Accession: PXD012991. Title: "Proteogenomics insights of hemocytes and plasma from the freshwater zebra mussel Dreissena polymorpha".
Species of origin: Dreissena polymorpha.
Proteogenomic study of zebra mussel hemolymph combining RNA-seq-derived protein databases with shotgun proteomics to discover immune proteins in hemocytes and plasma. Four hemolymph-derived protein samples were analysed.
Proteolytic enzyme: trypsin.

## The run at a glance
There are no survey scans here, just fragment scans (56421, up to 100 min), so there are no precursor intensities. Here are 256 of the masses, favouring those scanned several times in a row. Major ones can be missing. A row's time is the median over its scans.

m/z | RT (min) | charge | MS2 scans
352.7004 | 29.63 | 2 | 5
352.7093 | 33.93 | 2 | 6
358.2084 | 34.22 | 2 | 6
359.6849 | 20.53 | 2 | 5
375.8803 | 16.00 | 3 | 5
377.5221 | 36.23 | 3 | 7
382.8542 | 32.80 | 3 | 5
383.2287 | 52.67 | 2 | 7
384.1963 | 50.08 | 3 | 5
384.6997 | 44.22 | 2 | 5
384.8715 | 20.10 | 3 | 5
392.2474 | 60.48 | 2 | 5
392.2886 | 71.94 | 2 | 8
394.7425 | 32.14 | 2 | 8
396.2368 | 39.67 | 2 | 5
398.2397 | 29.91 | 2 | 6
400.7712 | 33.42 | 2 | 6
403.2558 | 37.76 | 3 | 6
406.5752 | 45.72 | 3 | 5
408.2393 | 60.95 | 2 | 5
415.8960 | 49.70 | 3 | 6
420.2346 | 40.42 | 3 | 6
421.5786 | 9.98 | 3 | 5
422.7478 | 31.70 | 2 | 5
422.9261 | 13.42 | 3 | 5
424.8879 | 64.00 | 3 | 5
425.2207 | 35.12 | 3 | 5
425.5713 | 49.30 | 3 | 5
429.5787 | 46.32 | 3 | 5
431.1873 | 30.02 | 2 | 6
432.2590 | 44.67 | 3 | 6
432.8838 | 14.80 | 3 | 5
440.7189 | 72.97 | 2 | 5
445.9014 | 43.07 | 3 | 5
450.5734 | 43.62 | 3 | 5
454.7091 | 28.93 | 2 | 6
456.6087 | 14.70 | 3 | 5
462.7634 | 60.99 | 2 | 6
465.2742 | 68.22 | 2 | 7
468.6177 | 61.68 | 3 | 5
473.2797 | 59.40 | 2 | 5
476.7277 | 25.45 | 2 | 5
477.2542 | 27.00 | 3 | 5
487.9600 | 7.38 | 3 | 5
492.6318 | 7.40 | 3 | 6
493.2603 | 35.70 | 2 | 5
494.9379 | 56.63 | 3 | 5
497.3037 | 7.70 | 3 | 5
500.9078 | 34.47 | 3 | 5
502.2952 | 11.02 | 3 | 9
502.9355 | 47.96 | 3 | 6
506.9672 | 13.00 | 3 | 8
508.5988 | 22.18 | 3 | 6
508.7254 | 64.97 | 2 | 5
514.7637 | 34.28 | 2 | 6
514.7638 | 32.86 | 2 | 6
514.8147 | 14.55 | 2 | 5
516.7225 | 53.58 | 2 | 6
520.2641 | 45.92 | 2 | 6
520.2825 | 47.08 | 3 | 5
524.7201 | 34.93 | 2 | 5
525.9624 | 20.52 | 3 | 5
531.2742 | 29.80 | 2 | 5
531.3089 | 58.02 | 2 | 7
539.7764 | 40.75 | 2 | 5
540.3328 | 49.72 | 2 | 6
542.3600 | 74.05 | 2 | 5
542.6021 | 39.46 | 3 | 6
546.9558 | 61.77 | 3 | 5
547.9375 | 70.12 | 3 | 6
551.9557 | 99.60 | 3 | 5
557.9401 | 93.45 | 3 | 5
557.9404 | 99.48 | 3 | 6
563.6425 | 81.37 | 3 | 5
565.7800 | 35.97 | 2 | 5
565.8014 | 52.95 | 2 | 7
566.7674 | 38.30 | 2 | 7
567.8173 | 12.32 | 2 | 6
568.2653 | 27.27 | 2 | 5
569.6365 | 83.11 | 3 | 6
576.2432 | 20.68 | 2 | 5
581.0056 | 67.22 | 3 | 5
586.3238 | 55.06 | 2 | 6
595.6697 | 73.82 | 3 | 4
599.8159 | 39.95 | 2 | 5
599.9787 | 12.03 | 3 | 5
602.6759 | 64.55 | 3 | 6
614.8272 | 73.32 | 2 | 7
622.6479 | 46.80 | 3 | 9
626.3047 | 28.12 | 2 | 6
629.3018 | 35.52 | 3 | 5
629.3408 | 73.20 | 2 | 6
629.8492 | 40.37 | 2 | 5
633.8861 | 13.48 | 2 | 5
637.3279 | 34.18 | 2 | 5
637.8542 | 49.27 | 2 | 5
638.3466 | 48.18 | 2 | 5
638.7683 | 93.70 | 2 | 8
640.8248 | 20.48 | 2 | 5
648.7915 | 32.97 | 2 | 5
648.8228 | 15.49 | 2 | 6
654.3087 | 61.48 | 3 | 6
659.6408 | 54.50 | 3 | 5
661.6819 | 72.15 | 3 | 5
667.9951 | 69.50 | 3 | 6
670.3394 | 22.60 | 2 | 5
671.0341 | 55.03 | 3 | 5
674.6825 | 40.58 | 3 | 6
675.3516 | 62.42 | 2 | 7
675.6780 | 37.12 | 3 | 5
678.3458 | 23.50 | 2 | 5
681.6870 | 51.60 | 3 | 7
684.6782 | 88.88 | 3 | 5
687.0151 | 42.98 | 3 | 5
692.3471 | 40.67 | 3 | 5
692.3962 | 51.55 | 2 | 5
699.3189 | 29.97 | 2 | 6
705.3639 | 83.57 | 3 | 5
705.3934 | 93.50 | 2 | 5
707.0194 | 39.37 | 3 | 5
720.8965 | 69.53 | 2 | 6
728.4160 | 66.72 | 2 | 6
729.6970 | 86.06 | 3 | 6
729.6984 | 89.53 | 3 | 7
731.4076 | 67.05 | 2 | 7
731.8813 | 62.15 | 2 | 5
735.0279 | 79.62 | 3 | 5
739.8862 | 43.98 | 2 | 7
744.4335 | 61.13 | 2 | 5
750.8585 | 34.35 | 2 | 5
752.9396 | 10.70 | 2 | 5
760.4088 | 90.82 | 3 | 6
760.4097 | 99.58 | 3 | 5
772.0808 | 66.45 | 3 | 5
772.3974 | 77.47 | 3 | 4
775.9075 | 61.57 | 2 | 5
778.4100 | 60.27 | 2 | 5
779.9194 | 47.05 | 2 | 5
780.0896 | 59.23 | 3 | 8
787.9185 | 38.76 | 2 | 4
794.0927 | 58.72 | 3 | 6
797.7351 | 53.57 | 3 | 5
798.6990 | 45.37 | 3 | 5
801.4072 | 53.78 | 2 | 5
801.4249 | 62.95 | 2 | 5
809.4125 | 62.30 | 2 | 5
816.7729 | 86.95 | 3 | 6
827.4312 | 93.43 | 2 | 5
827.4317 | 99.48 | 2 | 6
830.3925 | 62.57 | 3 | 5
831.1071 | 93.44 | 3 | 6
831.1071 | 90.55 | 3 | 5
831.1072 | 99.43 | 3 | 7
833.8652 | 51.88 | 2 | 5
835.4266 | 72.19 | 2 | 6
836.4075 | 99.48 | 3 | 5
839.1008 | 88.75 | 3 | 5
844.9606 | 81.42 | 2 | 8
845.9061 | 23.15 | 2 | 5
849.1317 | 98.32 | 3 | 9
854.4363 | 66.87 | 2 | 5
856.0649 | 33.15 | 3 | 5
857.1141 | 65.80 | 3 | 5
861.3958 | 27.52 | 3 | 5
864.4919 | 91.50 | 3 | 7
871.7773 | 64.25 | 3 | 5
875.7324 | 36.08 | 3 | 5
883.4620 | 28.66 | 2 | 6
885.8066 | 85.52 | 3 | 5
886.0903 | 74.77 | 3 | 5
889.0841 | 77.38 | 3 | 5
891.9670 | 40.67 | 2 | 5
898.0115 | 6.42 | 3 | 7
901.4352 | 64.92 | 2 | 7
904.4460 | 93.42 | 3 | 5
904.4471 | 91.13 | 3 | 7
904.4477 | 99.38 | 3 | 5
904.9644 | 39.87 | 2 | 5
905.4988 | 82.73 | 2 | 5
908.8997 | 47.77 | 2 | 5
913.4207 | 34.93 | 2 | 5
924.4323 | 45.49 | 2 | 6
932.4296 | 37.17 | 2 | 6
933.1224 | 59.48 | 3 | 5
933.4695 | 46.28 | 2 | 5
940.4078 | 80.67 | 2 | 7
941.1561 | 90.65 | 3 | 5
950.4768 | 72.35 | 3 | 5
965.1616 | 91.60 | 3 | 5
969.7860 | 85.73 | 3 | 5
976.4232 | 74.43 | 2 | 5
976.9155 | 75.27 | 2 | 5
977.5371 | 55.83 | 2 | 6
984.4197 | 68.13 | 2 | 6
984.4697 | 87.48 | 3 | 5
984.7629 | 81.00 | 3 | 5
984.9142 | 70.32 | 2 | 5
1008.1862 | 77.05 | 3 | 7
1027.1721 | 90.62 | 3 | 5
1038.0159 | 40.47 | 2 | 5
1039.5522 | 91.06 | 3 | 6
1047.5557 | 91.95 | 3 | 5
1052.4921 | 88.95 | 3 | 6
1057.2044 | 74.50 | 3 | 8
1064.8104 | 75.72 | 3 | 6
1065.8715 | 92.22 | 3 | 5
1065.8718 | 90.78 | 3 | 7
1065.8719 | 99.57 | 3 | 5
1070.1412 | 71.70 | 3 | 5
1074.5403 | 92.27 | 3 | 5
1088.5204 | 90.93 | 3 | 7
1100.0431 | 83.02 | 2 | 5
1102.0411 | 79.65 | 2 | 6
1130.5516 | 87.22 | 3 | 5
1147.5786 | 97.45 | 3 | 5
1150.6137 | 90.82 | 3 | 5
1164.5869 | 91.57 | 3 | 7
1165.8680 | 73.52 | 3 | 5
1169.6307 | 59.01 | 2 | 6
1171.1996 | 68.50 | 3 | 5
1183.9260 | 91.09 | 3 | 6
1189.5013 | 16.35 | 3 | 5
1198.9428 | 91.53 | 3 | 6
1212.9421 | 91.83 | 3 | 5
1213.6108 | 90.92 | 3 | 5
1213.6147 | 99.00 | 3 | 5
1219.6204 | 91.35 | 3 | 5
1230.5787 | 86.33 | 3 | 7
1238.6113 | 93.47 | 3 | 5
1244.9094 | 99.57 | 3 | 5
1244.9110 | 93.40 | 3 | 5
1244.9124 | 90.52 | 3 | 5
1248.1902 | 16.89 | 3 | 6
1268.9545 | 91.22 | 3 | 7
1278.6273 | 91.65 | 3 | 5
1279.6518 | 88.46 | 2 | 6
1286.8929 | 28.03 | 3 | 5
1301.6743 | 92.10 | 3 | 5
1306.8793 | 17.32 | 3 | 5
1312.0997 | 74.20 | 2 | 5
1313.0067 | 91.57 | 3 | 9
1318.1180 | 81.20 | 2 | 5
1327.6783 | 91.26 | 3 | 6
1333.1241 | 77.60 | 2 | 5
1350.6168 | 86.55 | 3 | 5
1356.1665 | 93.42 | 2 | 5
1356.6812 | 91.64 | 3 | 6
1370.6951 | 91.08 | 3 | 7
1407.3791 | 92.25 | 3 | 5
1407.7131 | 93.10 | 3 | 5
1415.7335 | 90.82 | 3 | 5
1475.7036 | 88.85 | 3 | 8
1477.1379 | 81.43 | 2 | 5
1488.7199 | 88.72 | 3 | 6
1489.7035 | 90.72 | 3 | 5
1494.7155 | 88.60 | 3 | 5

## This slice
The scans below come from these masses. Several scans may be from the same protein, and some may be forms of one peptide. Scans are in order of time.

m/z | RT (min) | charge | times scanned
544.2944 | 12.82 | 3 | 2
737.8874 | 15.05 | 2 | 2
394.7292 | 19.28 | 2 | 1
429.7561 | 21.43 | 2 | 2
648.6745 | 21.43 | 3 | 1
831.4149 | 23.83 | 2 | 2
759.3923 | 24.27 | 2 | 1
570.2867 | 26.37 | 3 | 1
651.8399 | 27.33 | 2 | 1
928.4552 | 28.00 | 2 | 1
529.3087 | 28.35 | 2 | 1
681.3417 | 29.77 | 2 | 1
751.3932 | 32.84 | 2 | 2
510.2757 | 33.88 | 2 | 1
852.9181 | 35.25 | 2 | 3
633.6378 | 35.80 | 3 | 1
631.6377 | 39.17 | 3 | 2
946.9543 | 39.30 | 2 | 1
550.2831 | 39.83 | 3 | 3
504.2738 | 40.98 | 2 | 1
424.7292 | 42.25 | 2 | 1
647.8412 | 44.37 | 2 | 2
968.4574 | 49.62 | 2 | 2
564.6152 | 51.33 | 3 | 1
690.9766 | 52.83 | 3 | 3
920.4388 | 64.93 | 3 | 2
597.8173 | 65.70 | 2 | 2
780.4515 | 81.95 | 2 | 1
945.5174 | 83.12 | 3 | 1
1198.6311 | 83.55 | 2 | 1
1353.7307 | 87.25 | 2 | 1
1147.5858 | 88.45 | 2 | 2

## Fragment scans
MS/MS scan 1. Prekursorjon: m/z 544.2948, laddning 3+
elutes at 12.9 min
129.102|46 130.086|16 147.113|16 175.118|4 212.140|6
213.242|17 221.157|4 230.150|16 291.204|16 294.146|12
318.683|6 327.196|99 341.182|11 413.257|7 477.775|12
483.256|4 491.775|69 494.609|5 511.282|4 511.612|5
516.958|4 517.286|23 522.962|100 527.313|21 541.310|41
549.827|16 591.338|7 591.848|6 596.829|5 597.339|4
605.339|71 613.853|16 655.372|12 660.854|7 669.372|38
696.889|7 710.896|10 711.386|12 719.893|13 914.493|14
Candidate peptides:
  RRKPDSIEVQQM[+15.9949]K, secure
Assigned peaks: 522.96 [p-CH4SO+++], 327.20 [b5++], 605.34 [b10++], 491.78 [b8++], 129.10 [y1-H2O+], 541.31 [b9++], 669.37 [b11++], 230.15 [y2-CH4SO+], 130.09 [y1-NH3+], 147.11 [y1+], 914.49 [y8-CH4SO+], 294.15 [y2+], 341.18 [int(KPD)], 660.85 [b11-NH3++], 318.68 [b5-NH3++], 596.83 [b10-NH3++], 221.16 [b3++]

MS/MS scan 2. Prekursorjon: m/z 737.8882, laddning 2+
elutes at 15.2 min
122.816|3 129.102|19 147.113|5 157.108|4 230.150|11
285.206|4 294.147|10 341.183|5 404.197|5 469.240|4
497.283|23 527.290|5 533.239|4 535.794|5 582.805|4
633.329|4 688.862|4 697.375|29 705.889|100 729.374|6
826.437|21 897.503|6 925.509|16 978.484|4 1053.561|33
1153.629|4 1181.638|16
Compared with scan 1, the neutral mass is about 156.10 Da lighter. Recurring here: scan 1's y1+ and y2+. Moved by the same mass, divided by the ion's charge: scan 1's b10++ to 527.29 (b9++ here).
Candidate peptides:
  RKPDSIEVQQM[+15.9949]K, secure
Assigned peaks: 705.89 [p-CH4SO++], 1053.56 [b9+], 497.28 [b4+], 826.44 [b7+], 129.10 [y1-H2O+], 925.51 [b8+], 1181.64 [b10+], 230.15 [y2-CH4SO+], 294.15 [y2+], 729.37 [p-NH3++], 527.29 [b9++], 341.18 [int(KPD)], 147.11 [y1+], 404.20 [y3-H2O+], 1153.63 [a10+], 978.48 [y8+], 285.21 [b2+], 582.81 [b10-NH3++], 533.24 [y4-NH3+]

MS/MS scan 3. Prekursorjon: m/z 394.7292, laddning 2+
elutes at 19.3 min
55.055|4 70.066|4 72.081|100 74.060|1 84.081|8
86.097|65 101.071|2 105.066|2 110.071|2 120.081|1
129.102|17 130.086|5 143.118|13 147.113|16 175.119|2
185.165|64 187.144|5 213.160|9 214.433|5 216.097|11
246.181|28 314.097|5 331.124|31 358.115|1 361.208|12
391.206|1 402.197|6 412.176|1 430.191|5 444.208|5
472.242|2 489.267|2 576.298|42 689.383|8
Candidate peptides:
  VLSQDVK, secure
Assigned peaks: 72.08 [imm. V], 86.10 [imm. L/I], 185.17 [a2+], 576.30 [y5+], 331.12 [int(SQD)], 246.18 [y2+], 129.10 [y1-H2O+], 147.11 [y1+], 361.21 [y3+], 216.10 [int(SQ)], 213.16 [b2+], 84.08 [imm. K-NH3], 689.38 [y6+], 444.21 [int(LSQD)], 130.09 [y1-NH3+], 430.19 [int(SQDV)], 489.27 [y4+], 472.24 [y4-NH3+], 101.07 [imm. Q]

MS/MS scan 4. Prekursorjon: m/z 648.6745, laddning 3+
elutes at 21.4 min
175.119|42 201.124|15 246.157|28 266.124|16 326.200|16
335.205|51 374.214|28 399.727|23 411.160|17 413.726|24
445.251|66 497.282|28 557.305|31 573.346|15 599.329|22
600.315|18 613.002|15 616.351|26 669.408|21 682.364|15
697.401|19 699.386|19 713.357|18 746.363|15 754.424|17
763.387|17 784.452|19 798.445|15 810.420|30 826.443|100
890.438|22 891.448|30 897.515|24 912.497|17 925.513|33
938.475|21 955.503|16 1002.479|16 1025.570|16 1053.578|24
Compared with scan 2, this peptide measures about 469.24 Da heavier. Recurring here: scan 2's b4+, b7+, b8+ and b9+. Shifted by that mass: that scan's y1+ to 616.35 (y5+ here), y2+ to 763.39 (y6+ here).
Candidate peptides:
  RKPDSIEVQQM[+15.9949]K[+43.0058]AQAR, probable
Assigned peaks: 826.44 [b7+], 445.25 [y4+], 175.12 [y1+], 925.51 [b8+], 891.45 [y7+], 374.21 [y3+], 246.16 [y2+], 497.28 [b4+], 616.35 [y5+], 413.73 [b7++], 897.52 [a8+], 1053.58 [b9+], 599.33 [y5-NH3+], 669.41 [a6+], 697.40 [b6+], 699.39 [y6-CH4SO+], 763.39 [y6+], 1002.48 [y8-NH3+], 955.50 [y8-CH4SO+], 1025.57 [a9+], 798.45 [a7+], 746.36 [y6-NH3+], 201.12 [int(SI)]

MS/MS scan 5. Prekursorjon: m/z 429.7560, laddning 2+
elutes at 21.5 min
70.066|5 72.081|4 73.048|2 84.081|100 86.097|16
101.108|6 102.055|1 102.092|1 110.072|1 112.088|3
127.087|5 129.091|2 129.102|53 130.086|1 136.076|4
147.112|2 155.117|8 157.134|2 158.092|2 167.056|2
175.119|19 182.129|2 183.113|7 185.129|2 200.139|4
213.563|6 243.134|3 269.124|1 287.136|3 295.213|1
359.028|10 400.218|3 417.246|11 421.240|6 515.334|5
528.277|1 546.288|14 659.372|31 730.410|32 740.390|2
Candidate peptides:
  KALELER, secure
Assigned peaks: 84.08 [imm. K-NH3], 730.41 [y6+], 659.37 [y5+], 175.12 [y1+], 86.10 [imm. L/I], 546.29 [y4+], 417.25 [y3+], 183.11 [b2-NH3+], 101.11 [a1+], 421.24 [p-NH3++], 200.14 [b2+], 243.13 [int(LE)], 112.09 [imm. R-NH3], 400.22 [y3-NH3+], 287.14 [y2-NH3+], 158.09 [y1-NH3+], 157.13 [int(AL-CO)], 185.13 [int(AL)], 182.13 [b2-H2O+], 295.21 [b3-H2O+], 528.28 [y4-H2O+], 102.06 [imm. E]

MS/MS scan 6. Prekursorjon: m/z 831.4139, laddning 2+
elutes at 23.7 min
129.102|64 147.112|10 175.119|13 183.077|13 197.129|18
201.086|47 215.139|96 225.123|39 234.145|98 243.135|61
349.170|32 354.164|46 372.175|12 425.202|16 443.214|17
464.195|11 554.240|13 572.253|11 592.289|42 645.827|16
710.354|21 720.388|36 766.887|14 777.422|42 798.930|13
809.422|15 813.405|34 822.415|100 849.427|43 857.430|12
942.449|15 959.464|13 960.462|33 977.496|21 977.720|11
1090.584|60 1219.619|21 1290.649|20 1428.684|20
Candidate peptides:
  ELEAELQEKKDDSK, secure
Assigned peaks: 822.42 [p-H2O++], 234.15 [y2+], 215.14 [a2+], 129.10 [y1-H2O+], 243.14 [b2+], 1090.58 [y9+], 201.09 [int(EA)], 354.16 [b3-H2O+], 849.43 [y7+], 592.29 [y5+], 225.12 [b2-H2O+], 720.39 [y6+], 813.41 [b7+], 960.46 [y8-NH3+], 349.17 [y3+], 977.50 [y8+], 710.35 [y12++], 1219.62 [y10+], 1290.65 [y11+], 1428.68 [b12+], 443.21 [b4+], 425.20 [b4-H2O+], 645.83 [y11++], 942.45 [b8+], 766.89 [y13++], 959.46 [y8-H2O+], 183.08 [int(EA-H2O)], 554.24 [b5-H2O+], 372.18 [b3+], 572.25 [b5+], 464.20 [y4+], 147.11 [y1+]

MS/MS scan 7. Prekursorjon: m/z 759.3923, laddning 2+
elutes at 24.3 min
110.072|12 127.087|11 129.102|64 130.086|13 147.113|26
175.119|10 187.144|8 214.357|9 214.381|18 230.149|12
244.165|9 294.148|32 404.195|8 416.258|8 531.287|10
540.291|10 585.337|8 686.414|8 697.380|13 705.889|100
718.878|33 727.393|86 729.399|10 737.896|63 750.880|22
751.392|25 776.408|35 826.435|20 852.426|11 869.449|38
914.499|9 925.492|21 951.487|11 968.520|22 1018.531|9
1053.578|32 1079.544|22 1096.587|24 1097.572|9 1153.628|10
Against scan 2, this peptide measures about 43.01 Da heavier. The peaks in common include scan 2's y1+ and y2+. Shifted by that mass: scan 2's b4+ to 540.29, b7+ to 869.45, b8+ to 968.52, b9+ to 1096.59.
Candidate peptides:
  RK[+43.0058]PDSIEVQQM[+15.9949]K, probable
Assigned peaks: 727.39 [p-CH4SO++], 129.10 [y1-H2O+], 869.45 [b7+], 294.15 [y2+], 147.11 [y1+], 1096.59 [b9+], 1079.54 [b9-NH3+], 750.88 [p-NH3++], 968.52 [b8+], 130.09 [y1-NH3+], 230.15 [y2-CH4SO+], 951.49 [b8-NH3+], 852.43 [b7-NH3+], 540.29 [b4+], 914.50 [y8-CH4SO+], 404.20 [y3-H2O+], 585.34 [y5-CH4SO+]

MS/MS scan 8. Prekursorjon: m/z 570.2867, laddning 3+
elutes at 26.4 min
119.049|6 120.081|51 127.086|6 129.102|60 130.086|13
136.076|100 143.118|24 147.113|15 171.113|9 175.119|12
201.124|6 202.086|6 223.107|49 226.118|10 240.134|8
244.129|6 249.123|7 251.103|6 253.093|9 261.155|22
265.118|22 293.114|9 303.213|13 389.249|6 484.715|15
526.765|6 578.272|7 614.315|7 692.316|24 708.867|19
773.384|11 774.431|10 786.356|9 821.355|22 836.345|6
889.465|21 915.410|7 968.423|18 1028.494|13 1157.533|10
Candidate peptides:
  YEEEREIEIEKNK, secure
Assigned peaks: 136.08 [imm. Y], 129.10 [y1-H2O+], 265.12 [a2+], 261.16 [y2+], 708.87 [y11++], 147.11 [y1+], 130.09 [y1-NH3+], 773.38 [y12++], 293.11 [b2+], 836.35 [b6+], 389.25 [y3+], 244.13 [y2-NH3+]

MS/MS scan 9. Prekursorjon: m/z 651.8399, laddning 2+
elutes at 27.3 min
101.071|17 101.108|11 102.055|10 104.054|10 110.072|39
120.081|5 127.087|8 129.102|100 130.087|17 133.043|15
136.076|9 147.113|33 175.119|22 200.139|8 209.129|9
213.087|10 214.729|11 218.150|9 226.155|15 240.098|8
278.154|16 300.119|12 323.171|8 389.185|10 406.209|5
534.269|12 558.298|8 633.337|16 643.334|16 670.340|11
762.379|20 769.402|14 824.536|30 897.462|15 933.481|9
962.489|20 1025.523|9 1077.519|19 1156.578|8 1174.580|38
Candidate peptides:
  KPDSIEVQQMK, secure
Assigned peaks: 129.10 [y1-H2O+], 1174.58 [y10+], 147.11 [y1+], 962.49 [y8+], 762.38 [y6+], 1077.52 [y9+], 101.07 [imm. Q], 130.09 [y1-NH3+], 633.34 [y5+], 643.33 [p-NH3++], 278.15 [y2+], 226.16 [b2+], 897.46 [b8+], 769.40 [b7+], 300.12 [int(PDS)], 534.27 [y4+], 670.34 [b6+], 101.11 [a1+], 102.06 [imm. E], 104.05 [imm. M], 389.19 [y3-NH3+], 213.09 [int(PD)], 209.13 [b2-NH3+], 1025.52 [b9+], 323.17 [b3-H2O+], 1156.58 [b10+], 406.21 [y3+]

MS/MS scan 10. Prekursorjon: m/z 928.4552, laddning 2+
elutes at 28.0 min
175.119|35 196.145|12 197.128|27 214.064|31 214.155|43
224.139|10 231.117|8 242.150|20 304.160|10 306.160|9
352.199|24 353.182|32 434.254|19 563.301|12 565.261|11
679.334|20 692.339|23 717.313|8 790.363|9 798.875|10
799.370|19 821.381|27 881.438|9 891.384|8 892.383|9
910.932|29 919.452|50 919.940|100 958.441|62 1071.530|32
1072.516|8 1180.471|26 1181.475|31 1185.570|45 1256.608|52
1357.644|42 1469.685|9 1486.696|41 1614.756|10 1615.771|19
Candidate peptides:
  QLQETANLHEEEKMR, secure
Assigned peaks: 919.94 [p-NH3++], 958.44 [y7+], 1256.61 [y10+], 919.45 [p-H2O++], 1185.57 [y9+], 214.16 [a2+], 1357.64 [y11+], 1486.70 [y12+], 175.12 [y1+], 353.18 [b3-NH3+], 1071.53 [y8+], 821.38 [y6+], 352.20 [b3-H2O+], 692.34 [y5+], 242.15 [b2+], 679.33 [y11++], 799.37 [y13-NH3++], 434.25 [y3+], 1615.77 [y13+ 13C], 563.30 [y4+], 1614.76 [y13+], 224.14 [b2-H2O+], 798.88 [y13-H2O++], 306.16 [y2+], 1469.69 [y12-NH3+], 881.44 [b8-NH3+]

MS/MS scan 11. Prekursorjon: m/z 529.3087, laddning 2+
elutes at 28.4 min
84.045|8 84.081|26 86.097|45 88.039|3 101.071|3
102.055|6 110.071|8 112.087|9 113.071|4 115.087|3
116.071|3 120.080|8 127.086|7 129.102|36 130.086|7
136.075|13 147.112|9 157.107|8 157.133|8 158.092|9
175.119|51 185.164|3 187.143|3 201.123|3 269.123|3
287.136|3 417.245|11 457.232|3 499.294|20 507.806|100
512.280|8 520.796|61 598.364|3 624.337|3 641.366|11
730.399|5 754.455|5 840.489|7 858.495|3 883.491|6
Relative to scan 5, this peptide measures about 199.11 Da heavier. Recurring here: that scan's y1+, y3+ and y6+.
Candidate peptides:
  RK[+43.0058]ALELER, favoured
  [+43.0058]-RKALELER, outside chance
The doubt is over which residue is modified.
Assigned peaks for the leading candidate: 520.80 [p-NH3++], 175.12 [y1+], 86.10 [imm. L/I], 641.37 [b5+], 417.25 [y3+], 158.09 [y1-NH3+], 112.09 [imm. R-NH3], 157.11 [y1-H2O+], 84.05 [imm. E-H2O], 883.49 [b7+], 102.06 [imm. E], 730.40 [y6+], 754.46 [b6+], 287.14 [y2-NH3+], 624.34 [b5-NH3+]

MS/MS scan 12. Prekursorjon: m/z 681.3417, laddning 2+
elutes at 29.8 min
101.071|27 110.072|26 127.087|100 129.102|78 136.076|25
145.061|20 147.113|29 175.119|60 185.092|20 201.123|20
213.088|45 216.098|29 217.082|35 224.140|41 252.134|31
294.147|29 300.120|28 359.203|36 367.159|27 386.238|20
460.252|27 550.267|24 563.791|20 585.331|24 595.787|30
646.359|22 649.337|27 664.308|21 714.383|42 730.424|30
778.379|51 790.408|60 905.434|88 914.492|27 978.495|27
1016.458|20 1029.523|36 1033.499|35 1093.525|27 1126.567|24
Against scan 2, the neutral mass is about 113.09 Da lighter. Shared peaks include that scan's y1+, y2+ and y8+.
Candidate peptides:
  K[+43.0058]PDSIEVQQM[+15.9949]K, probable
Assigned peaks: 129.10 [y1-H2O+], 778.38 [y6+], 714.38 [y6-CH4SO+], 1029.52 [y9-CH4SO+], 252.13 [b2-NH3+], 595.79 [y10++], 147.11 [y1+], 294.15 [y2+], 300.12 [int(PDS)], 914.49 [y8-CH4SO+], 367.16 [b3-NH3+], 649.34 [y5+], 978.50 [y8+], 1093.53 [y9+], 101.07 [imm. Q], 550.27 [y4+], 563.79 [y10-CH4SO++]

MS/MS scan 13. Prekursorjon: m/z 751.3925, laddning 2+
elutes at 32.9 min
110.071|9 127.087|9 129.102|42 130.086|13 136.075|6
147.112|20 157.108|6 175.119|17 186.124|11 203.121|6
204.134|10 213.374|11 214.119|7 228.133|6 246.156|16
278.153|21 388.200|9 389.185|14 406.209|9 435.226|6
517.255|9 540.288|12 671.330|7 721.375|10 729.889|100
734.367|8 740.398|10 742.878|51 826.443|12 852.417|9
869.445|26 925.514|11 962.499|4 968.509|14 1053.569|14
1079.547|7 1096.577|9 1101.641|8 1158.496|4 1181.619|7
Against scan 7, this peptide measures about 16.00 Da lighter. The peaks in common include that scan's b4+, b7+, b8+, b9+ and y1+. Shifted by that mass: that scan's y2+ to 278.15.
Candidate peptides:
  RK[+43.0058]PDSIEVQQMK, probable
Assigned peaks: 742.88 [p-NH3++], 129.10 [y1-H2O+], 869.45 [b7+], 278.15 [y2+], 147.11 [y1+], 389.19 [y3-NH3+], 968.51 [b8+], 130.09 [y1-NH3+], 540.29 [b4+], 740.40 [b6+], 1096.58 [b9+], 388.20 [y3-H2O+], 852.42 [b7-NH3+], 406.21 [y3+], 1079.55 [b9-NH3+], 435.23 [b7++], 962.50 [y8+]

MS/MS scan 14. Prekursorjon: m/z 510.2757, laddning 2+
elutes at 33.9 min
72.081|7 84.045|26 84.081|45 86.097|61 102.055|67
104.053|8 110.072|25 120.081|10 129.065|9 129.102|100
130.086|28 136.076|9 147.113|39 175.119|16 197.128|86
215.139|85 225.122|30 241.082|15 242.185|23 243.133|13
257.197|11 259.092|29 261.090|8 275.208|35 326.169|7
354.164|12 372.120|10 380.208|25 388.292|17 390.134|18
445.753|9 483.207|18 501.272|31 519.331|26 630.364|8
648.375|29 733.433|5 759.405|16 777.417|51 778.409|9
Candidate peptides:
  ELEEMLKK, secure
Assigned peaks: 129.10 [y1-H2O+], 215.14 [a2+], 102.06 [a1+], 86.10 [imm. L/I], 777.42 [y6+], 84.08 [imm. K-NH3], 147.11 [y1+], 275.21 [y2+], 501.27 [p-H2O++], 225.12 [b2-H2O+], 648.38 [y5+], 259.09 [int(EE)], 130.09 [y1-NH3+], 84.05 [imm. E-H2O], 519.33 [y4+], 380.21 [y6-H2O++], 242.19 [int(LK)], 483.21 [b4-H2O+], 390.13 [int(EEM)], 388.29 [y3+], 759.41 [y6-H2O+], 241.08 [int(EE-H2O)], 243.13 [b2+], 354.16 [b3-H2O+], 257.20 [y2-H2O+], 372.12 [int(EEM-H2O)], 445.75 [y7++], 630.36 [y5-H2O+], 104.05 [imm. M], 261.09 [int(EM)]

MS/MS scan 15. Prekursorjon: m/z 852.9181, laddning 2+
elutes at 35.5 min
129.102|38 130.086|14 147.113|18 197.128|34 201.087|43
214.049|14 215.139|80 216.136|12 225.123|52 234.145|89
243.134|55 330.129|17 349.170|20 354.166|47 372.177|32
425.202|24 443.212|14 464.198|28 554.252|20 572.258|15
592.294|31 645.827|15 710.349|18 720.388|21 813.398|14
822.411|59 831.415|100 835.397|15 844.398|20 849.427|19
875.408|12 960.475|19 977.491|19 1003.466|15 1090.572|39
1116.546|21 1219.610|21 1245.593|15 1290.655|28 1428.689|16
Candidate peptides: none found

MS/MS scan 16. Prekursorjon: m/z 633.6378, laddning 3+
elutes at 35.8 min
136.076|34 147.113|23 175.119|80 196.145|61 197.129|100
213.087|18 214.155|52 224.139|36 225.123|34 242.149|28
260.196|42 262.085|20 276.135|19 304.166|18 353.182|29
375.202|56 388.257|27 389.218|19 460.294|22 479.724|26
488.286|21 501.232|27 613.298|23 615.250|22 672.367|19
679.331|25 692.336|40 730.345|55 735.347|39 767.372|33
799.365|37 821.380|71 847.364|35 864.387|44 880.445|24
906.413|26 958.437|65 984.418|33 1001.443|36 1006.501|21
Candidate peptides: no confident match

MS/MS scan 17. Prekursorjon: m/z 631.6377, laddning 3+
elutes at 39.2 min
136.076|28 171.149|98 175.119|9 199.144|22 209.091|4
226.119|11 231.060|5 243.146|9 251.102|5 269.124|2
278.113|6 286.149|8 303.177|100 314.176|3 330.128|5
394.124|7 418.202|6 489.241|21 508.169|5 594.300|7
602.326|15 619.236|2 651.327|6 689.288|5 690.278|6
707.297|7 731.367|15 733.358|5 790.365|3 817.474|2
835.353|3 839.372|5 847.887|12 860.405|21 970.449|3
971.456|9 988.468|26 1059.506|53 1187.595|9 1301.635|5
Candidate peptides:
  VVDDYNKAQEEIADQR, secure
Assigned peaks: 303.18 [y2+], 171.15 [a2+], 1059.51 [y9+], 136.08 [imm. Y], 988.47 [y8+], 199.14 [b2+], 860.41 [y7+], 489.24 [y4+], 602.33 [y5+], 731.37 [y6+], 847.89 [y14++], 175.12 [y1+], 243.15 [int(NK)], 1187.60 [y10+], 971.46 [y8-NH3+], 286.15 [y2-NH3+], 394.12 [int(DDY)], 594.30 [y10++], 278.11 [int(YN)], 418.20 [y3+], 651.33 [y11++], 689.29 [b6-NH3+], 839.37 [y14-NH3++], 330.13 [int(VDD)], 1301.64 [y11+], 508.17 [int(DDYN)], 231.06 [int(DD)], 970.45 [y8-H2O+], 314.18 [b3+], 790.37 [y13++]

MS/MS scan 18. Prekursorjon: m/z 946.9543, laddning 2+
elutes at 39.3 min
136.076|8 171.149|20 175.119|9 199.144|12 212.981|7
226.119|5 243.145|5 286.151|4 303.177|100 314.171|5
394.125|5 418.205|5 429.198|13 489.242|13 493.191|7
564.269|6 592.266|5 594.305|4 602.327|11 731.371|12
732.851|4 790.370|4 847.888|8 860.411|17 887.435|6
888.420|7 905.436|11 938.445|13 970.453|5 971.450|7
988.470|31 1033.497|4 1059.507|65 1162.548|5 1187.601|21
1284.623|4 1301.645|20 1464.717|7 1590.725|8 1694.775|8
The same neutral mass as scan 17, at another charge and at about the same time. Shared peaks include scan 17's y7+, y8+, y9+, y10+, y10++, y11+, y13++ and y14++.
Candidate peptides:
  VVDDYNKAQEEIADQR, secure
Assigned peaks: 303.18 [y2+], 1059.51 [y9+], 988.47 [y8+], 1187.60 [y10+], 171.15 [a2+], 1301.65 [y11+], 860.41 [y7+], 489.24 [y4+], 429.20 [b4+], 938.45 [p-NH3++], 199.14 [b2+], 731.37 [y6+], 905.44 [b8+], 602.33 [y5+], 175.12 [y1+], 1590.73 [b14+], 1694.78 [y14+], 847.89 [y14++], 136.08 [imm. Y], 493.19 [int(VDDY)], 1464.72 [y12+], 971.45 [y8-NH3+], 564.27 [a5+], 418.21 [y3+], 970.45 [y8-H2O+], 243.15 [int(NK)], 592.27 [b5+], 1162.55 [b10+], 394.13 [int(DDY)], 314.17 [b3+], 594.31 [y10++], 790.37 [y13++], 286.15 [y2-NH3+], 1033.50 [b9+], 1284.62 [y11-NH3+], 732.85 [y12++]

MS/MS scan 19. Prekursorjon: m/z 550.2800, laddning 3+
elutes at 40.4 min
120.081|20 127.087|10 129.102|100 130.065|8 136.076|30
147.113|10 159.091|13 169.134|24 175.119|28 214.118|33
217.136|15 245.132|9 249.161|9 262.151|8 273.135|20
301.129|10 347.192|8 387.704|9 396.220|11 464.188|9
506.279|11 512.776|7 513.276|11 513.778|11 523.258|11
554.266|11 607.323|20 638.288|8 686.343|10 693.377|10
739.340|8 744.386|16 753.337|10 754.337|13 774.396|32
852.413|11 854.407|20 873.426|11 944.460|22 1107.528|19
Candidate peptides:
  IKNWYAEHTSMLR, secure
Assigned peaks: 136.08 [imm. Y], 175.12 [y1+], 944.46 [y8+], 607.32 [y5+], 1107.53 [y9+], 744.39 [y6+], 159.09 [imm. W], 506.28 [y4+], 554.27 [y9++], 873.43 [y7+], 245.13 [y4-NH3++]

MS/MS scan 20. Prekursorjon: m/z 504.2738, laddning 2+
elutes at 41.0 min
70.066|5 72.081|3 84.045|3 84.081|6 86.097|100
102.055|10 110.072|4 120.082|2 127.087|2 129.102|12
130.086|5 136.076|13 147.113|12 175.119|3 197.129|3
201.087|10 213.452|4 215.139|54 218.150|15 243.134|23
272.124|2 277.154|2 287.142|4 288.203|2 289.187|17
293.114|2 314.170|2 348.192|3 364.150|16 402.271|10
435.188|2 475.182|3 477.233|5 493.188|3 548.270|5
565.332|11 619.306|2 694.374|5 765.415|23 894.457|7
Candidate peptides:
  LEAEYLAAK, secure
Assigned peaks: 86.10 [imm. L/I], 215.14 [a2+], 765.42 [y7+], 243.13 [b2+], 289.19 [y3+], 364.15 [int(AEY)], 218.15 [y2+], 136.08 [imm. Y], 129.10 [y1-H2O+], 147.11 [y1+], 565.33 [y5+], 102.06 [imm. E], 201.09 [int(EA)], 402.27 [y4+], 894.46 [y8+], 84.08 [imm. K-NH3], 694.37 [y6+], 477.23 [int(AEYL)], 130.09 [y1-NH3+], 84.05 [imm. E-H2O], 348.19 [int(YLA)], 277.15 [int(YL)], 293.11 [int(EY)], 314.17 [b3+]

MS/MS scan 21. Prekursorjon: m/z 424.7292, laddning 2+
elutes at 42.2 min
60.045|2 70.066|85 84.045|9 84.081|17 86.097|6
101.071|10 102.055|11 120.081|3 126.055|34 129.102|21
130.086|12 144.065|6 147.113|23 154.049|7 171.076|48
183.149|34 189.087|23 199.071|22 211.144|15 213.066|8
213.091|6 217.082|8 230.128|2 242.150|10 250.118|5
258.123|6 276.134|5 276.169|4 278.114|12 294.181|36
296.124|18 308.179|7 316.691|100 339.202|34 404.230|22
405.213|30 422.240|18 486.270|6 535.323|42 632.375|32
Candidate peptides:
  ESPLQFK, secure
Assigned peaks: 316.69 [y5++], 70.07 [imm. P], 535.32 [y4+], 294.18 [y2+], 183.15 [int(PL-CO)], 339.20 [int(PLQ)], 632.38 [y5+], 405.21 [y3-NH3+], 189.09 [a2+], 147.11 [y1+], 199.07 [b2-H2O+], 404.23 [y3-H2O+], 129.10 [y1-H2O+], 296.12 [b3-H2O+], 422.24 [y3+], 84.08 [imm. K-NH3], 211.14 [int(PL)], 130.09 [y1-NH3+], 102.06 [a1+], 101.07 [imm. Q], 242.15 [int(LQ)], 84.05 [imm. E-H2O], 217.08 [b2+], 308.18 [y5-NH3++], 86.10 [imm. L/I], 486.27 [int(PLQF)], 276.13 [int(QF)], 276.17 [y2-H2O+], 120.08 [imm. F], 60.05 [imm. S]

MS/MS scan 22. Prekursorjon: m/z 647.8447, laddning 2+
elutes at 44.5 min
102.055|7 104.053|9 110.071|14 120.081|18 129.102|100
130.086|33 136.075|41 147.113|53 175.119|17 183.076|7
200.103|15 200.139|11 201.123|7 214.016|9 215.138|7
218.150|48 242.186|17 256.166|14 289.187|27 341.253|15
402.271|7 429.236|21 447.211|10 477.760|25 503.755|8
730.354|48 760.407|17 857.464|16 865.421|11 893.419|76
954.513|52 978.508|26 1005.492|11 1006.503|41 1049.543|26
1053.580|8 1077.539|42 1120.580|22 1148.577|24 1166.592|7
Compared with scan 20, the neutral mass is about 287.14 Da heavier. Recurring here: that scan's y1+, y2+, y3+ and y4+.
Candidate peptides:
  MRLEAEYLAAK, secure
Assigned peaks: 129.10 [y1-H2O+], 893.42 [b7+], 147.11 [y1+], 218.15 [y2+], 730.35 [b6+], 1077.54 [b9+], 136.08 [imm. Y], 1006.50 [b8+], 130.09 [y1-NH3+], 289.19 [y3+], 978.51 [a8+], 1049.54 [a9+], 1148.58 [b10+], 1120.58 [a10+], 256.17 [int(LAA)], 200.14 [y2-H2O+], 865.42 [a7+], 447.21 [b7++], 104.05 [imm. M], 503.76 [b8++], 102.06 [imm. E], 201.12 [y2-NH3+], 402.27 [y4+]

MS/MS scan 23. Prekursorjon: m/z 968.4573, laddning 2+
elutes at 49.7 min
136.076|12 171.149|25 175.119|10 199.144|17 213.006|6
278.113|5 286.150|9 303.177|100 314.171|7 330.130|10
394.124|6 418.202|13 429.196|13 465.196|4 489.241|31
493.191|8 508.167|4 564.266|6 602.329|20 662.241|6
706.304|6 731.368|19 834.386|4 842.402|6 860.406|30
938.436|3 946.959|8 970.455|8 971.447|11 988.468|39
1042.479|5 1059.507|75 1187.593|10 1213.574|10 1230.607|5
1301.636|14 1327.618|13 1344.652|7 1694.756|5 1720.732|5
Compared with scan 18, this peptide measures about 43.01 Da heavier. Recurring here: that scan's y2+, y3+, y4+, y5+, y6+, y7+, y8+ and y9+. Moved by the same mass: that scan's y10+ to 1230.61, y11+ to 1344.65.
Candidate peptides:
  VVDDYNK[+43.0058]AQEEIADQR, probable
Assigned peaks: 303.18 [y2+], 1059.51 [y9+], 988.47 [y8+], 489.24 [y4+], 860.41 [y7+], 171.15 [a2+], 602.33 [y5+], 731.37 [y6+], 199.14 [b2+], 1327.62 [y11-NH3+], 429.20 [b4+], 418.20 [y3+], 136.08 [imm. Y], 971.45 [y8-NH3+], 175.12 [y1+], 330.13 [int(VDD)], 1213.57 [y10-NH3+], 286.15 [y2-NH3+], 493.19 [int(VDDY)], 970.46 [y8-H2O+], 314.17 [b3+], 1344.65 [y11+], 394.12 [int(DDY)], 706.30 [b6+], 842.40 [y7-H2O+], 278.11 [int(YN)], 1720.73 [y14-NH3+], 1230.61 [y10+], 1042.48 [y9-NH3+], 508.17 [int(DDYN)]

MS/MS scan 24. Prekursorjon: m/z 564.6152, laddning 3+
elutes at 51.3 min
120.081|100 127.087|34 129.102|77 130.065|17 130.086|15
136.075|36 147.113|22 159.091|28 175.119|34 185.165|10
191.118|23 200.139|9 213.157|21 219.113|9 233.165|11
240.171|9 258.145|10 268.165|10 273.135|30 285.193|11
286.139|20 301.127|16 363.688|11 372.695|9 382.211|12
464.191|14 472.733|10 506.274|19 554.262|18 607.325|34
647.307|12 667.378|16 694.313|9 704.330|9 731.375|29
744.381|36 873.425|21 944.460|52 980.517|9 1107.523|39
Against scan 19, this peptide measures about 43.01 Da heavier. The peaks in common include scan 19's y1+, y4+, y5+, y6+, y7+, y8+, y9+ and y9++.
Candidate peptides:
  IK[+43.0058]NWYAEHTSMLR, probable
Assigned peaks: 944.46 [y8+], 1107.52 [y9+], 744.38 [y6+], 136.08 [imm. Y], 607.33 [y5+], 175.12 [y1+], 273.14 [int(NW-CO)], 159.09 [imm. W], 191.12 [b3-H2O++], 873.43 [y7+], 506.27 [y4+], 554.26 [y9++], 301.13 [int(NW)], 464.19 [int(NWY)], 382.21 [b3-NH3+], 647.31 [y10++], 363.69 [y6-H2O++], 285.19 [b2+], 268.17 [b2-NH3+], 472.73 [y8++], 372.70 [y6++], 694.31 [b11-NH3++], 704.33 [y11++]

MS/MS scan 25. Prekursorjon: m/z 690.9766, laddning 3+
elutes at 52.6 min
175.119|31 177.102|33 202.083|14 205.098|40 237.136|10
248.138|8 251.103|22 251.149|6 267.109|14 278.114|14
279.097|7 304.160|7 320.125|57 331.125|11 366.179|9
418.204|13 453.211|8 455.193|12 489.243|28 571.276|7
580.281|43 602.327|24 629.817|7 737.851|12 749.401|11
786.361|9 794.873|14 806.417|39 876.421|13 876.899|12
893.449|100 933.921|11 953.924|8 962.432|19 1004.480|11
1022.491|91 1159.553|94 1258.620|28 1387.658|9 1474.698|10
Candidate peptides:
  FGDYNSEVHESGFLANER, secure
Assigned peaks: 893.45 [y8+], 1159.55 [y10+], 1022.49 [y9+], 320.13 [b3+], 580.28 [y10++], 205.10 [b2+], 806.42 [y7+], 177.10 [a2+], 175.12 [y1+], 489.24 [y4+], 1258.62 [y11+], 602.33 [y5+], 251.10 [int(DY-CO)], 962.43 [y17++], 202.08 [int(NS)], 794.87 [y14++], 278.11 [int(YN)], 267.11 [int(HE)], 876.42 [y8-NH3+], 418.20 [y3+], 737.85 [y13++], 331.13 [int(NSE)], 749.40 [y6+], 1004.48 [y9-H2O+], 933.92 [y16++], 1474.70 [y13+], 237.14 [int(VH)], 1387.66 [y12+], 786.36 [y14-NH3++], 366.18 [int(EVH)], 953.92 [y17-NH3++], 453.21 [int(SEVH)], 629.82 [y11++], 304.16 [y2+], 571.28 [y10-H2O++], 279.10 [int(DY)]

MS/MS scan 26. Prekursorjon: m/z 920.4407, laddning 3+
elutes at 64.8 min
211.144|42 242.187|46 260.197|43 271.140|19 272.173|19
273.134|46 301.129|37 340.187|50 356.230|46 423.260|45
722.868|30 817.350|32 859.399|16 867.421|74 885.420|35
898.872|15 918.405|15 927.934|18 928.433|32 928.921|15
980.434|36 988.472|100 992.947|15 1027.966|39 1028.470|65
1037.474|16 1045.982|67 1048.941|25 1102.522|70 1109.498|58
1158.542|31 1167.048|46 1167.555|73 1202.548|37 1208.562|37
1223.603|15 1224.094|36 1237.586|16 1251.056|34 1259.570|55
Candidate peptides:
  IKNWYAEHTSMLREDAMMEYLK, probable
Assigned peaks: 867.42 [y7-H2O+], 1028.47 [y17++ 13C], 1109.50 [y18++], 1259.57 [y20++], 242.19 [b2+], 356.23 [b3+], 423.26 [y3+], 260.20 [y2+], 1027.97 [y17++], 1202.55 [y19++], 885.42 [y7+], 1251.06 [y20-NH3++], 928.43 [y15++ 13C], 927.93 [y15++], 859.40 [y14++]

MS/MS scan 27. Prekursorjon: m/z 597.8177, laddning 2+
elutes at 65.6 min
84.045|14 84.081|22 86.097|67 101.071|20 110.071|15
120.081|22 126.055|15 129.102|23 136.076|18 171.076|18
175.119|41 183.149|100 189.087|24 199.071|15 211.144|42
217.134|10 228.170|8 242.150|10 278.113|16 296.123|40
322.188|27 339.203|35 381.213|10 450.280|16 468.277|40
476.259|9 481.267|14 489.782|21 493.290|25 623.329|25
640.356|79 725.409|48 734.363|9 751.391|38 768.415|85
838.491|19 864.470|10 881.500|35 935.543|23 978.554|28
Against scan 21, this peptide measures about 346.18 Da heavier. Shifted by that mass: that scan's y1+ to 493.29 (y3+ here), y2+ to 640.36 (y4+ here), y3+ to 768.42 (y5+ here), y4+ to 881.50 (y6+ here), y5+ to 978.55 (y7+ here).
Candidate peptides:
  ESPLQFK[+43.0058]FR, probable
Assigned peaks: 183.15 [int(PL-CO)], 768.42 [y5+], 640.36 [y4+], 86.10 [imm. L/I], 211.14 [int(PL)], 175.12 [y1+], 296.12 [b3-H2O+], 751.39 [y5-NH3+], 339.20 [int(PLQ)], 881.50 [y6+], 978.55 [y7+], 322.19 [y2+], 493.29 [y3+], 623.33 [y4-NH3+], 189.09 [a2+], 120.08 [imm. F], 489.78 [y7++], 101.07 [imm. Q], 199.07 [b2-H2O+], 84.05 [imm. E-H2O], 481.27 [y7-NH3++], 242.15 [int(LQ)], 864.47 [y6-NH3+], 476.26 [y3-NH3+]

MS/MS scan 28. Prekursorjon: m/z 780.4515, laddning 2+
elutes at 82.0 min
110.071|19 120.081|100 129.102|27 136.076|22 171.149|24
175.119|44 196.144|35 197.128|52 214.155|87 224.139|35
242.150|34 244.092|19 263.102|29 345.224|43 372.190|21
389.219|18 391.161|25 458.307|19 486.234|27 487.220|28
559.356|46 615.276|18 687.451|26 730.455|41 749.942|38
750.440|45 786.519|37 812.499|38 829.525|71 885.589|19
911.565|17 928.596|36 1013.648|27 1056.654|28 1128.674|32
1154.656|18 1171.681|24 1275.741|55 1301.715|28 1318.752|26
Candidate peptides:
  QLFDQVVK[+43.0058]TIGLR, probable
Assigned peaks: 120.08 [imm. F], 214.16 [a2+], 829.53 [y7+], 559.36 [y5+], 175.12 [y1+], 345.22 [y3+], 730.46 [y6+], 812.50 [y7-NH3+], 928.60 [y8+], 224.14 [b2-H2O+], 242.15 [b2+], 263.10 [int(FD)], 487.22 [b4-NH3+], 1301.72 [y11-NH3+], 1056.65 [y9+], 486.23 [b4-H2O+], 1318.75 [y11+], 391.16 [int(FDQ)], 1171.68 [y10+], 372.19 [b3-NH3+], 458.31 [y4+], 244.09 [int(DQ)], 615.28 [b5-NH3+], 389.22 [b3+], 1154.66 [y10-NH3+], 911.57 [y8-NH3+]

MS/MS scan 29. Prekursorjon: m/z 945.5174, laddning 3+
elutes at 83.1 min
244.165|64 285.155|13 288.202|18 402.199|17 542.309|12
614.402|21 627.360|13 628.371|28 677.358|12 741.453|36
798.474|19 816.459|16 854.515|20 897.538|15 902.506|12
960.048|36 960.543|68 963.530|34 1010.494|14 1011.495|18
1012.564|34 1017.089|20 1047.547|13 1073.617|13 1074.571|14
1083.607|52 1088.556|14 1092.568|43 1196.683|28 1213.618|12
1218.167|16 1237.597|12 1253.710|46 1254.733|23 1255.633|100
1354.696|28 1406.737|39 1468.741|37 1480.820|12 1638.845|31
Candidate peptides:
  KGTDLLLGVDALGLNVYEFSDRLTPK, secure
Assigned peaks: 1255.63 [y10+], 244.17 [y2+], 1083.61 [b11+], 1253.71 [b13+], 1092.57 [y9+], 1468.74 [y12+], 741.45 [b7+], 963.53 [y8+], 1012.56 [b10+], 1638.85 [y14+], 628.37 [b6+], 1196.68 [b12+], 1354.70 [y11+], 614.40 [y5+], 798.47 [b8+], 402.20 [b4+], 816.46 [y7+], 897.54 [b9+], 1074.57 [y9-H2O+], 285.16 [int(GLN)], 1047.55 [y19++], 627.36 [b13++], 1480.82 [b15+], 542.31 [b11++]

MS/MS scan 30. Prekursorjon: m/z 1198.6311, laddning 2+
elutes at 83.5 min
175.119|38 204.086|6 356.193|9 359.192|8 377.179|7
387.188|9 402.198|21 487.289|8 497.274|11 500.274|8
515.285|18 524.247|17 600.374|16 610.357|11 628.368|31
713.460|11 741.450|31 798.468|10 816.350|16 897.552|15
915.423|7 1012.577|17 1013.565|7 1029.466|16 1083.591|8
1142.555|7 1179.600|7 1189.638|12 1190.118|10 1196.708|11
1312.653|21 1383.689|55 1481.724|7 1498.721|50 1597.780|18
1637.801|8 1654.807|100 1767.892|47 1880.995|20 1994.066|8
Candidate peptides:
  KGTDLLLGVDALGLNVYEFSDR with an M+1 precursor, secure
Assigned peaks: 1654.81 [y15+], 1383.69 [y12+], 1498.72 [y13+], 1767.89 [y16+], 175.12 [y1+], 628.37 [b6+], 741.45 [b7+], 402.20 [b4+], 1312.65 [y11+], 1881.00 [y17+], 515.29 [b5+], 1597.78 [y14+], 524.25 [y4+], 1012.58 [b10+], 600.37 [a6+], 1029.47 [y8+], 816.35 [y6+], 897.55 [b9+], 713.46 [a7+], 497.27 [b5-H2O+], 610.36 [b6-H2O+], 798.47 [b8+], 387.19 [int(GTDL)], 1994.07 [y18+], 487.29 [a5+], 1637.80 [y15-NH3+], 1142.56 [y9+], 915.42 [y7+], 377.18 [y3+]

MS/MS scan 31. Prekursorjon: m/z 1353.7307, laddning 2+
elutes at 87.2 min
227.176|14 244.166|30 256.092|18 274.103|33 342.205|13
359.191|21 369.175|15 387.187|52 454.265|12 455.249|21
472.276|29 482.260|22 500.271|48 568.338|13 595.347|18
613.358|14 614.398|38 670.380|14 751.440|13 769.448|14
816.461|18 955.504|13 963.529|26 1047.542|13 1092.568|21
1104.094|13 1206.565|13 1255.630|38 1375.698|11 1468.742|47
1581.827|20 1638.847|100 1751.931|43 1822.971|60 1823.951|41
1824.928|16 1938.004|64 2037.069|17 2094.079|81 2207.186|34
Compared with scan 29, the neutral mass is about 128.08 Da lighter. Recurring here: scan 29's y5+, y7+, y8+, y9+, y10+, y12+, y14+ and y19++. Moved by the same mass: scan 29's b7+ to 613.36 (b6+ here), b8+ to 670.38 (b7+ here), b9+ to 769.45 (b8+ here), b11+ to 955.50 (b10+ here).
Candidate peptides:
  GTDLLLGVDALGLNVYEFSDRLTPK, probable
Assigned peaks: 1638.85 [y14+], 2094.08 [y19+], 1938.00 [y17+], 1822.97 [y16+], 387.19 [b4+], 500.27 [b5+], 1468.74 [y12+], 1751.93 [y15+], 614.40 [y5+], 1255.63 [y10+], 2207.19 [y20+], 274.10 [b3+], 244.17 [y2+], 472.28 [a5+], 963.53 [y8+], 482.26 [b5-H2O+], 359.19 [a4+], 1092.57 [y9+], 1581.83 [y13+], 816.46 [y7+], 595.35 [b6-H2O+], 256.09 [b3-H2O+], 2037.07 [y18+], 369.18 [b4-H2O+], 670.38 [b7+], 769.45 [b8+], 227.18 [int(LL)], 613.36 [b6+], 1047.54 [y19++], 1104.09 [y20++], 955.50 [b10+], 751.44 [b8-H2O+], 342.21 [int(DLL)]

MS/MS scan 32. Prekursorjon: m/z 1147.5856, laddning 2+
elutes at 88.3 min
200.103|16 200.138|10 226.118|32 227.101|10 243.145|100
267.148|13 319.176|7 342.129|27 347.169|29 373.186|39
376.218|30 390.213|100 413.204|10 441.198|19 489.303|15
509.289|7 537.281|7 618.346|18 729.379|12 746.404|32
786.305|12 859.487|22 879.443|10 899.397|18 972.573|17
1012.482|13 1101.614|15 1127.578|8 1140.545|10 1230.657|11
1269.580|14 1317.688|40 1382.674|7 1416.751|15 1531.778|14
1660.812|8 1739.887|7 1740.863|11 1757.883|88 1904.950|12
Candidate peptides:
  AK[+43.0058]FFPEDVSEELIQEITQK, probable
Assigned peaks: 390.21 [b3+], 243.15 [b2+], 1757.88 [y15+], 1317.69 [y11+], 373.19 [b3-NH3+], 746.40 [y6+], 226.12 [b2-NH3+], 376.22 [y3+], 342.13 [int(PED)], 859.49 [y7+], 441.20 [int(PEDV)], 618.35 [y5+], 972.57 [y8+], 1101.61 [y9+], 489.30 [y4+], 1416.75 [y12+], 1531.78 [y13+], 1904.95 [y16+], 729.38 [y6-NH3+], 1740.86 [y15-NH3+], 1230.66 [y10+], 879.44 [y15++], 227.10 [int(PE)], 1660.81 [y14+], 537.28 [b4+], 509.29 [a4+], 319.18 [int(K[+43.0058]F)]

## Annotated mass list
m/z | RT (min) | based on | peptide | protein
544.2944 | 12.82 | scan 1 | RRKPDSIEVQQM[+15.9949]K | FERM domain-containing protein (A0A9D4CQT9)
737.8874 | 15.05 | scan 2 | RKPDSIEVQQM[+15.9949]K | FERM domain-containing protein (A0A9D4CQT9)
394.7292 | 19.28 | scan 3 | VLSQDVK | FERM domain-containing protein (A0A9D4CQT9)
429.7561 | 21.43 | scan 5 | KALELER | FERM domain-containing protein (A0A9D4CQT9)
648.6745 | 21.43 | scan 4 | RKPDSIEVQQM[+15.9949]K[+43.0058]AQAR | FERM domain-containing protein (A0A9D4CQT9)
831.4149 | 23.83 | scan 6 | ELEAELQEKKDDSK | FERM domain-containing protein (A0A9D4CQT9)
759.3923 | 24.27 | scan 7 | RK[+43.0058]PDSIEVQQM[+15.9949]K | FERM domain-containing protein (A0A9D4CQT9)
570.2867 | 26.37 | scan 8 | YEEEREIEIEKNK | FERM domain-containing protein (A0A9D4CQT9)
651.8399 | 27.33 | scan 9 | KPDSIEVQQMK | FERM domain-containing protein (A0A9D4CQT9)
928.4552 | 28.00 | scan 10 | QLQETANLHEEEKMR | FERM domain-containing protein (A0A9D4CQT9)
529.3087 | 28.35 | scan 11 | RK[+43.0058]ALELER (site uncertain) | FERM domain-containing protein (A0A9D4CQT9)
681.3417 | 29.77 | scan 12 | K[+43.0058]PDSIEVQQM[+15.9949]K | FERM domain-containing protein (A0A9D4CQT9)
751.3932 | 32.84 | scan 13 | RK[+43.0058]PDSIEVQQMK | FERM domain-containing protein (A0A9D4CQT9)
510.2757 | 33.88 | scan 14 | ELEEMLKK | FERM domain-containing protein (A0A9D4CQT9)
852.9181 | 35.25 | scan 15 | unknown | -
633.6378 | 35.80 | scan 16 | unknown | -
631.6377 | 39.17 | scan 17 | VVDDYNKAQEEIADQR | FERM domain-containing protein (A0A9D4CQT9)
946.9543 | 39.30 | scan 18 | VVDDYNKAQEEIADQR | FERM domain-containing protein (A0A9D4CQT9)
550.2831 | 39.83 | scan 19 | IKNWYAEHTSMLR | FERM domain-containing protein (A0A9D4CQT9)
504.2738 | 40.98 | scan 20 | LEAEYLAAK | FERM domain-containing protein (A0A9D4CQT9)
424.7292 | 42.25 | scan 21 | ESPLQFK | FERM domain-containing protein (A0A9D4CQT9)
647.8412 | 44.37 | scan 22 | MRLEAEYLAAK | FERM domain-containing protein (A0A9D4CQT9)
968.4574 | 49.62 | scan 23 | VVDDYNK[+43.0058]AQEEIADQR | FERM domain-containing protein (A0A9D4CQT9)
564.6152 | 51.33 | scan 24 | IK[+43.0058]NWYAEHTSMLR | FERM domain-containing protein (A0A9D4CQT9)
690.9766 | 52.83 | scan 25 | FGDYNSEVHESGFLANER | FERM domain-containing protein (A0A9D4CQT9)
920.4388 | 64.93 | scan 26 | IKNWYAEHTSMLREDAMMEYLK | FERM domain-containing protein (A0A9D4CQT9)
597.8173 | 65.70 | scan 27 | ESPLQFK[+43.0058]FR | FERM domain-containing protein (A0A9D4CQT9)
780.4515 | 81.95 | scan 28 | QLFDQVVK[+43.0058]TIGLR | FERM domain-containing protein (A0A9D4CQT9)
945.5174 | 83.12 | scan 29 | KGTDLLLGVDALGLNVYEFSDRLTPK | FERM domain-containing protein (A0A9D4CQT9)
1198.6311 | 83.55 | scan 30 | KGTDLLLGVDALGLNVYEFSDR with an M+1 precursor | FERM domain-containing protein (A0A9D4CQT9)
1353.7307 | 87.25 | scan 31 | GTDLLLGVDALGLNVYEFSDRLTPK | FERM domain-containing protein (A0A9D4CQT9)
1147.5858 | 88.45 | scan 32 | AK[+43.0058]FFPEDVSEELIQEITQK | FERM domain-containing protein (A0A9D4CQT9)

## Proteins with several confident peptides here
- Scans 1, 2, 3, 4, 5, 6, 7, 8, 9, 10, 11, 12, 13, 14, 17, 18, 19, 20, 21, 22, 23, 24, 25, 26, 27, 28, 29, 30, 31 and 32: 24 peptides of FERM domain-containing protein (DPMN_055454, A0A9D4CQT9). These scans cover residues 28-40, 65-71, 73-100, 134-151, 172-193, 212-237, 294-310, 339-346, 371-418, 493-505 and 513-526 of its 566 residues.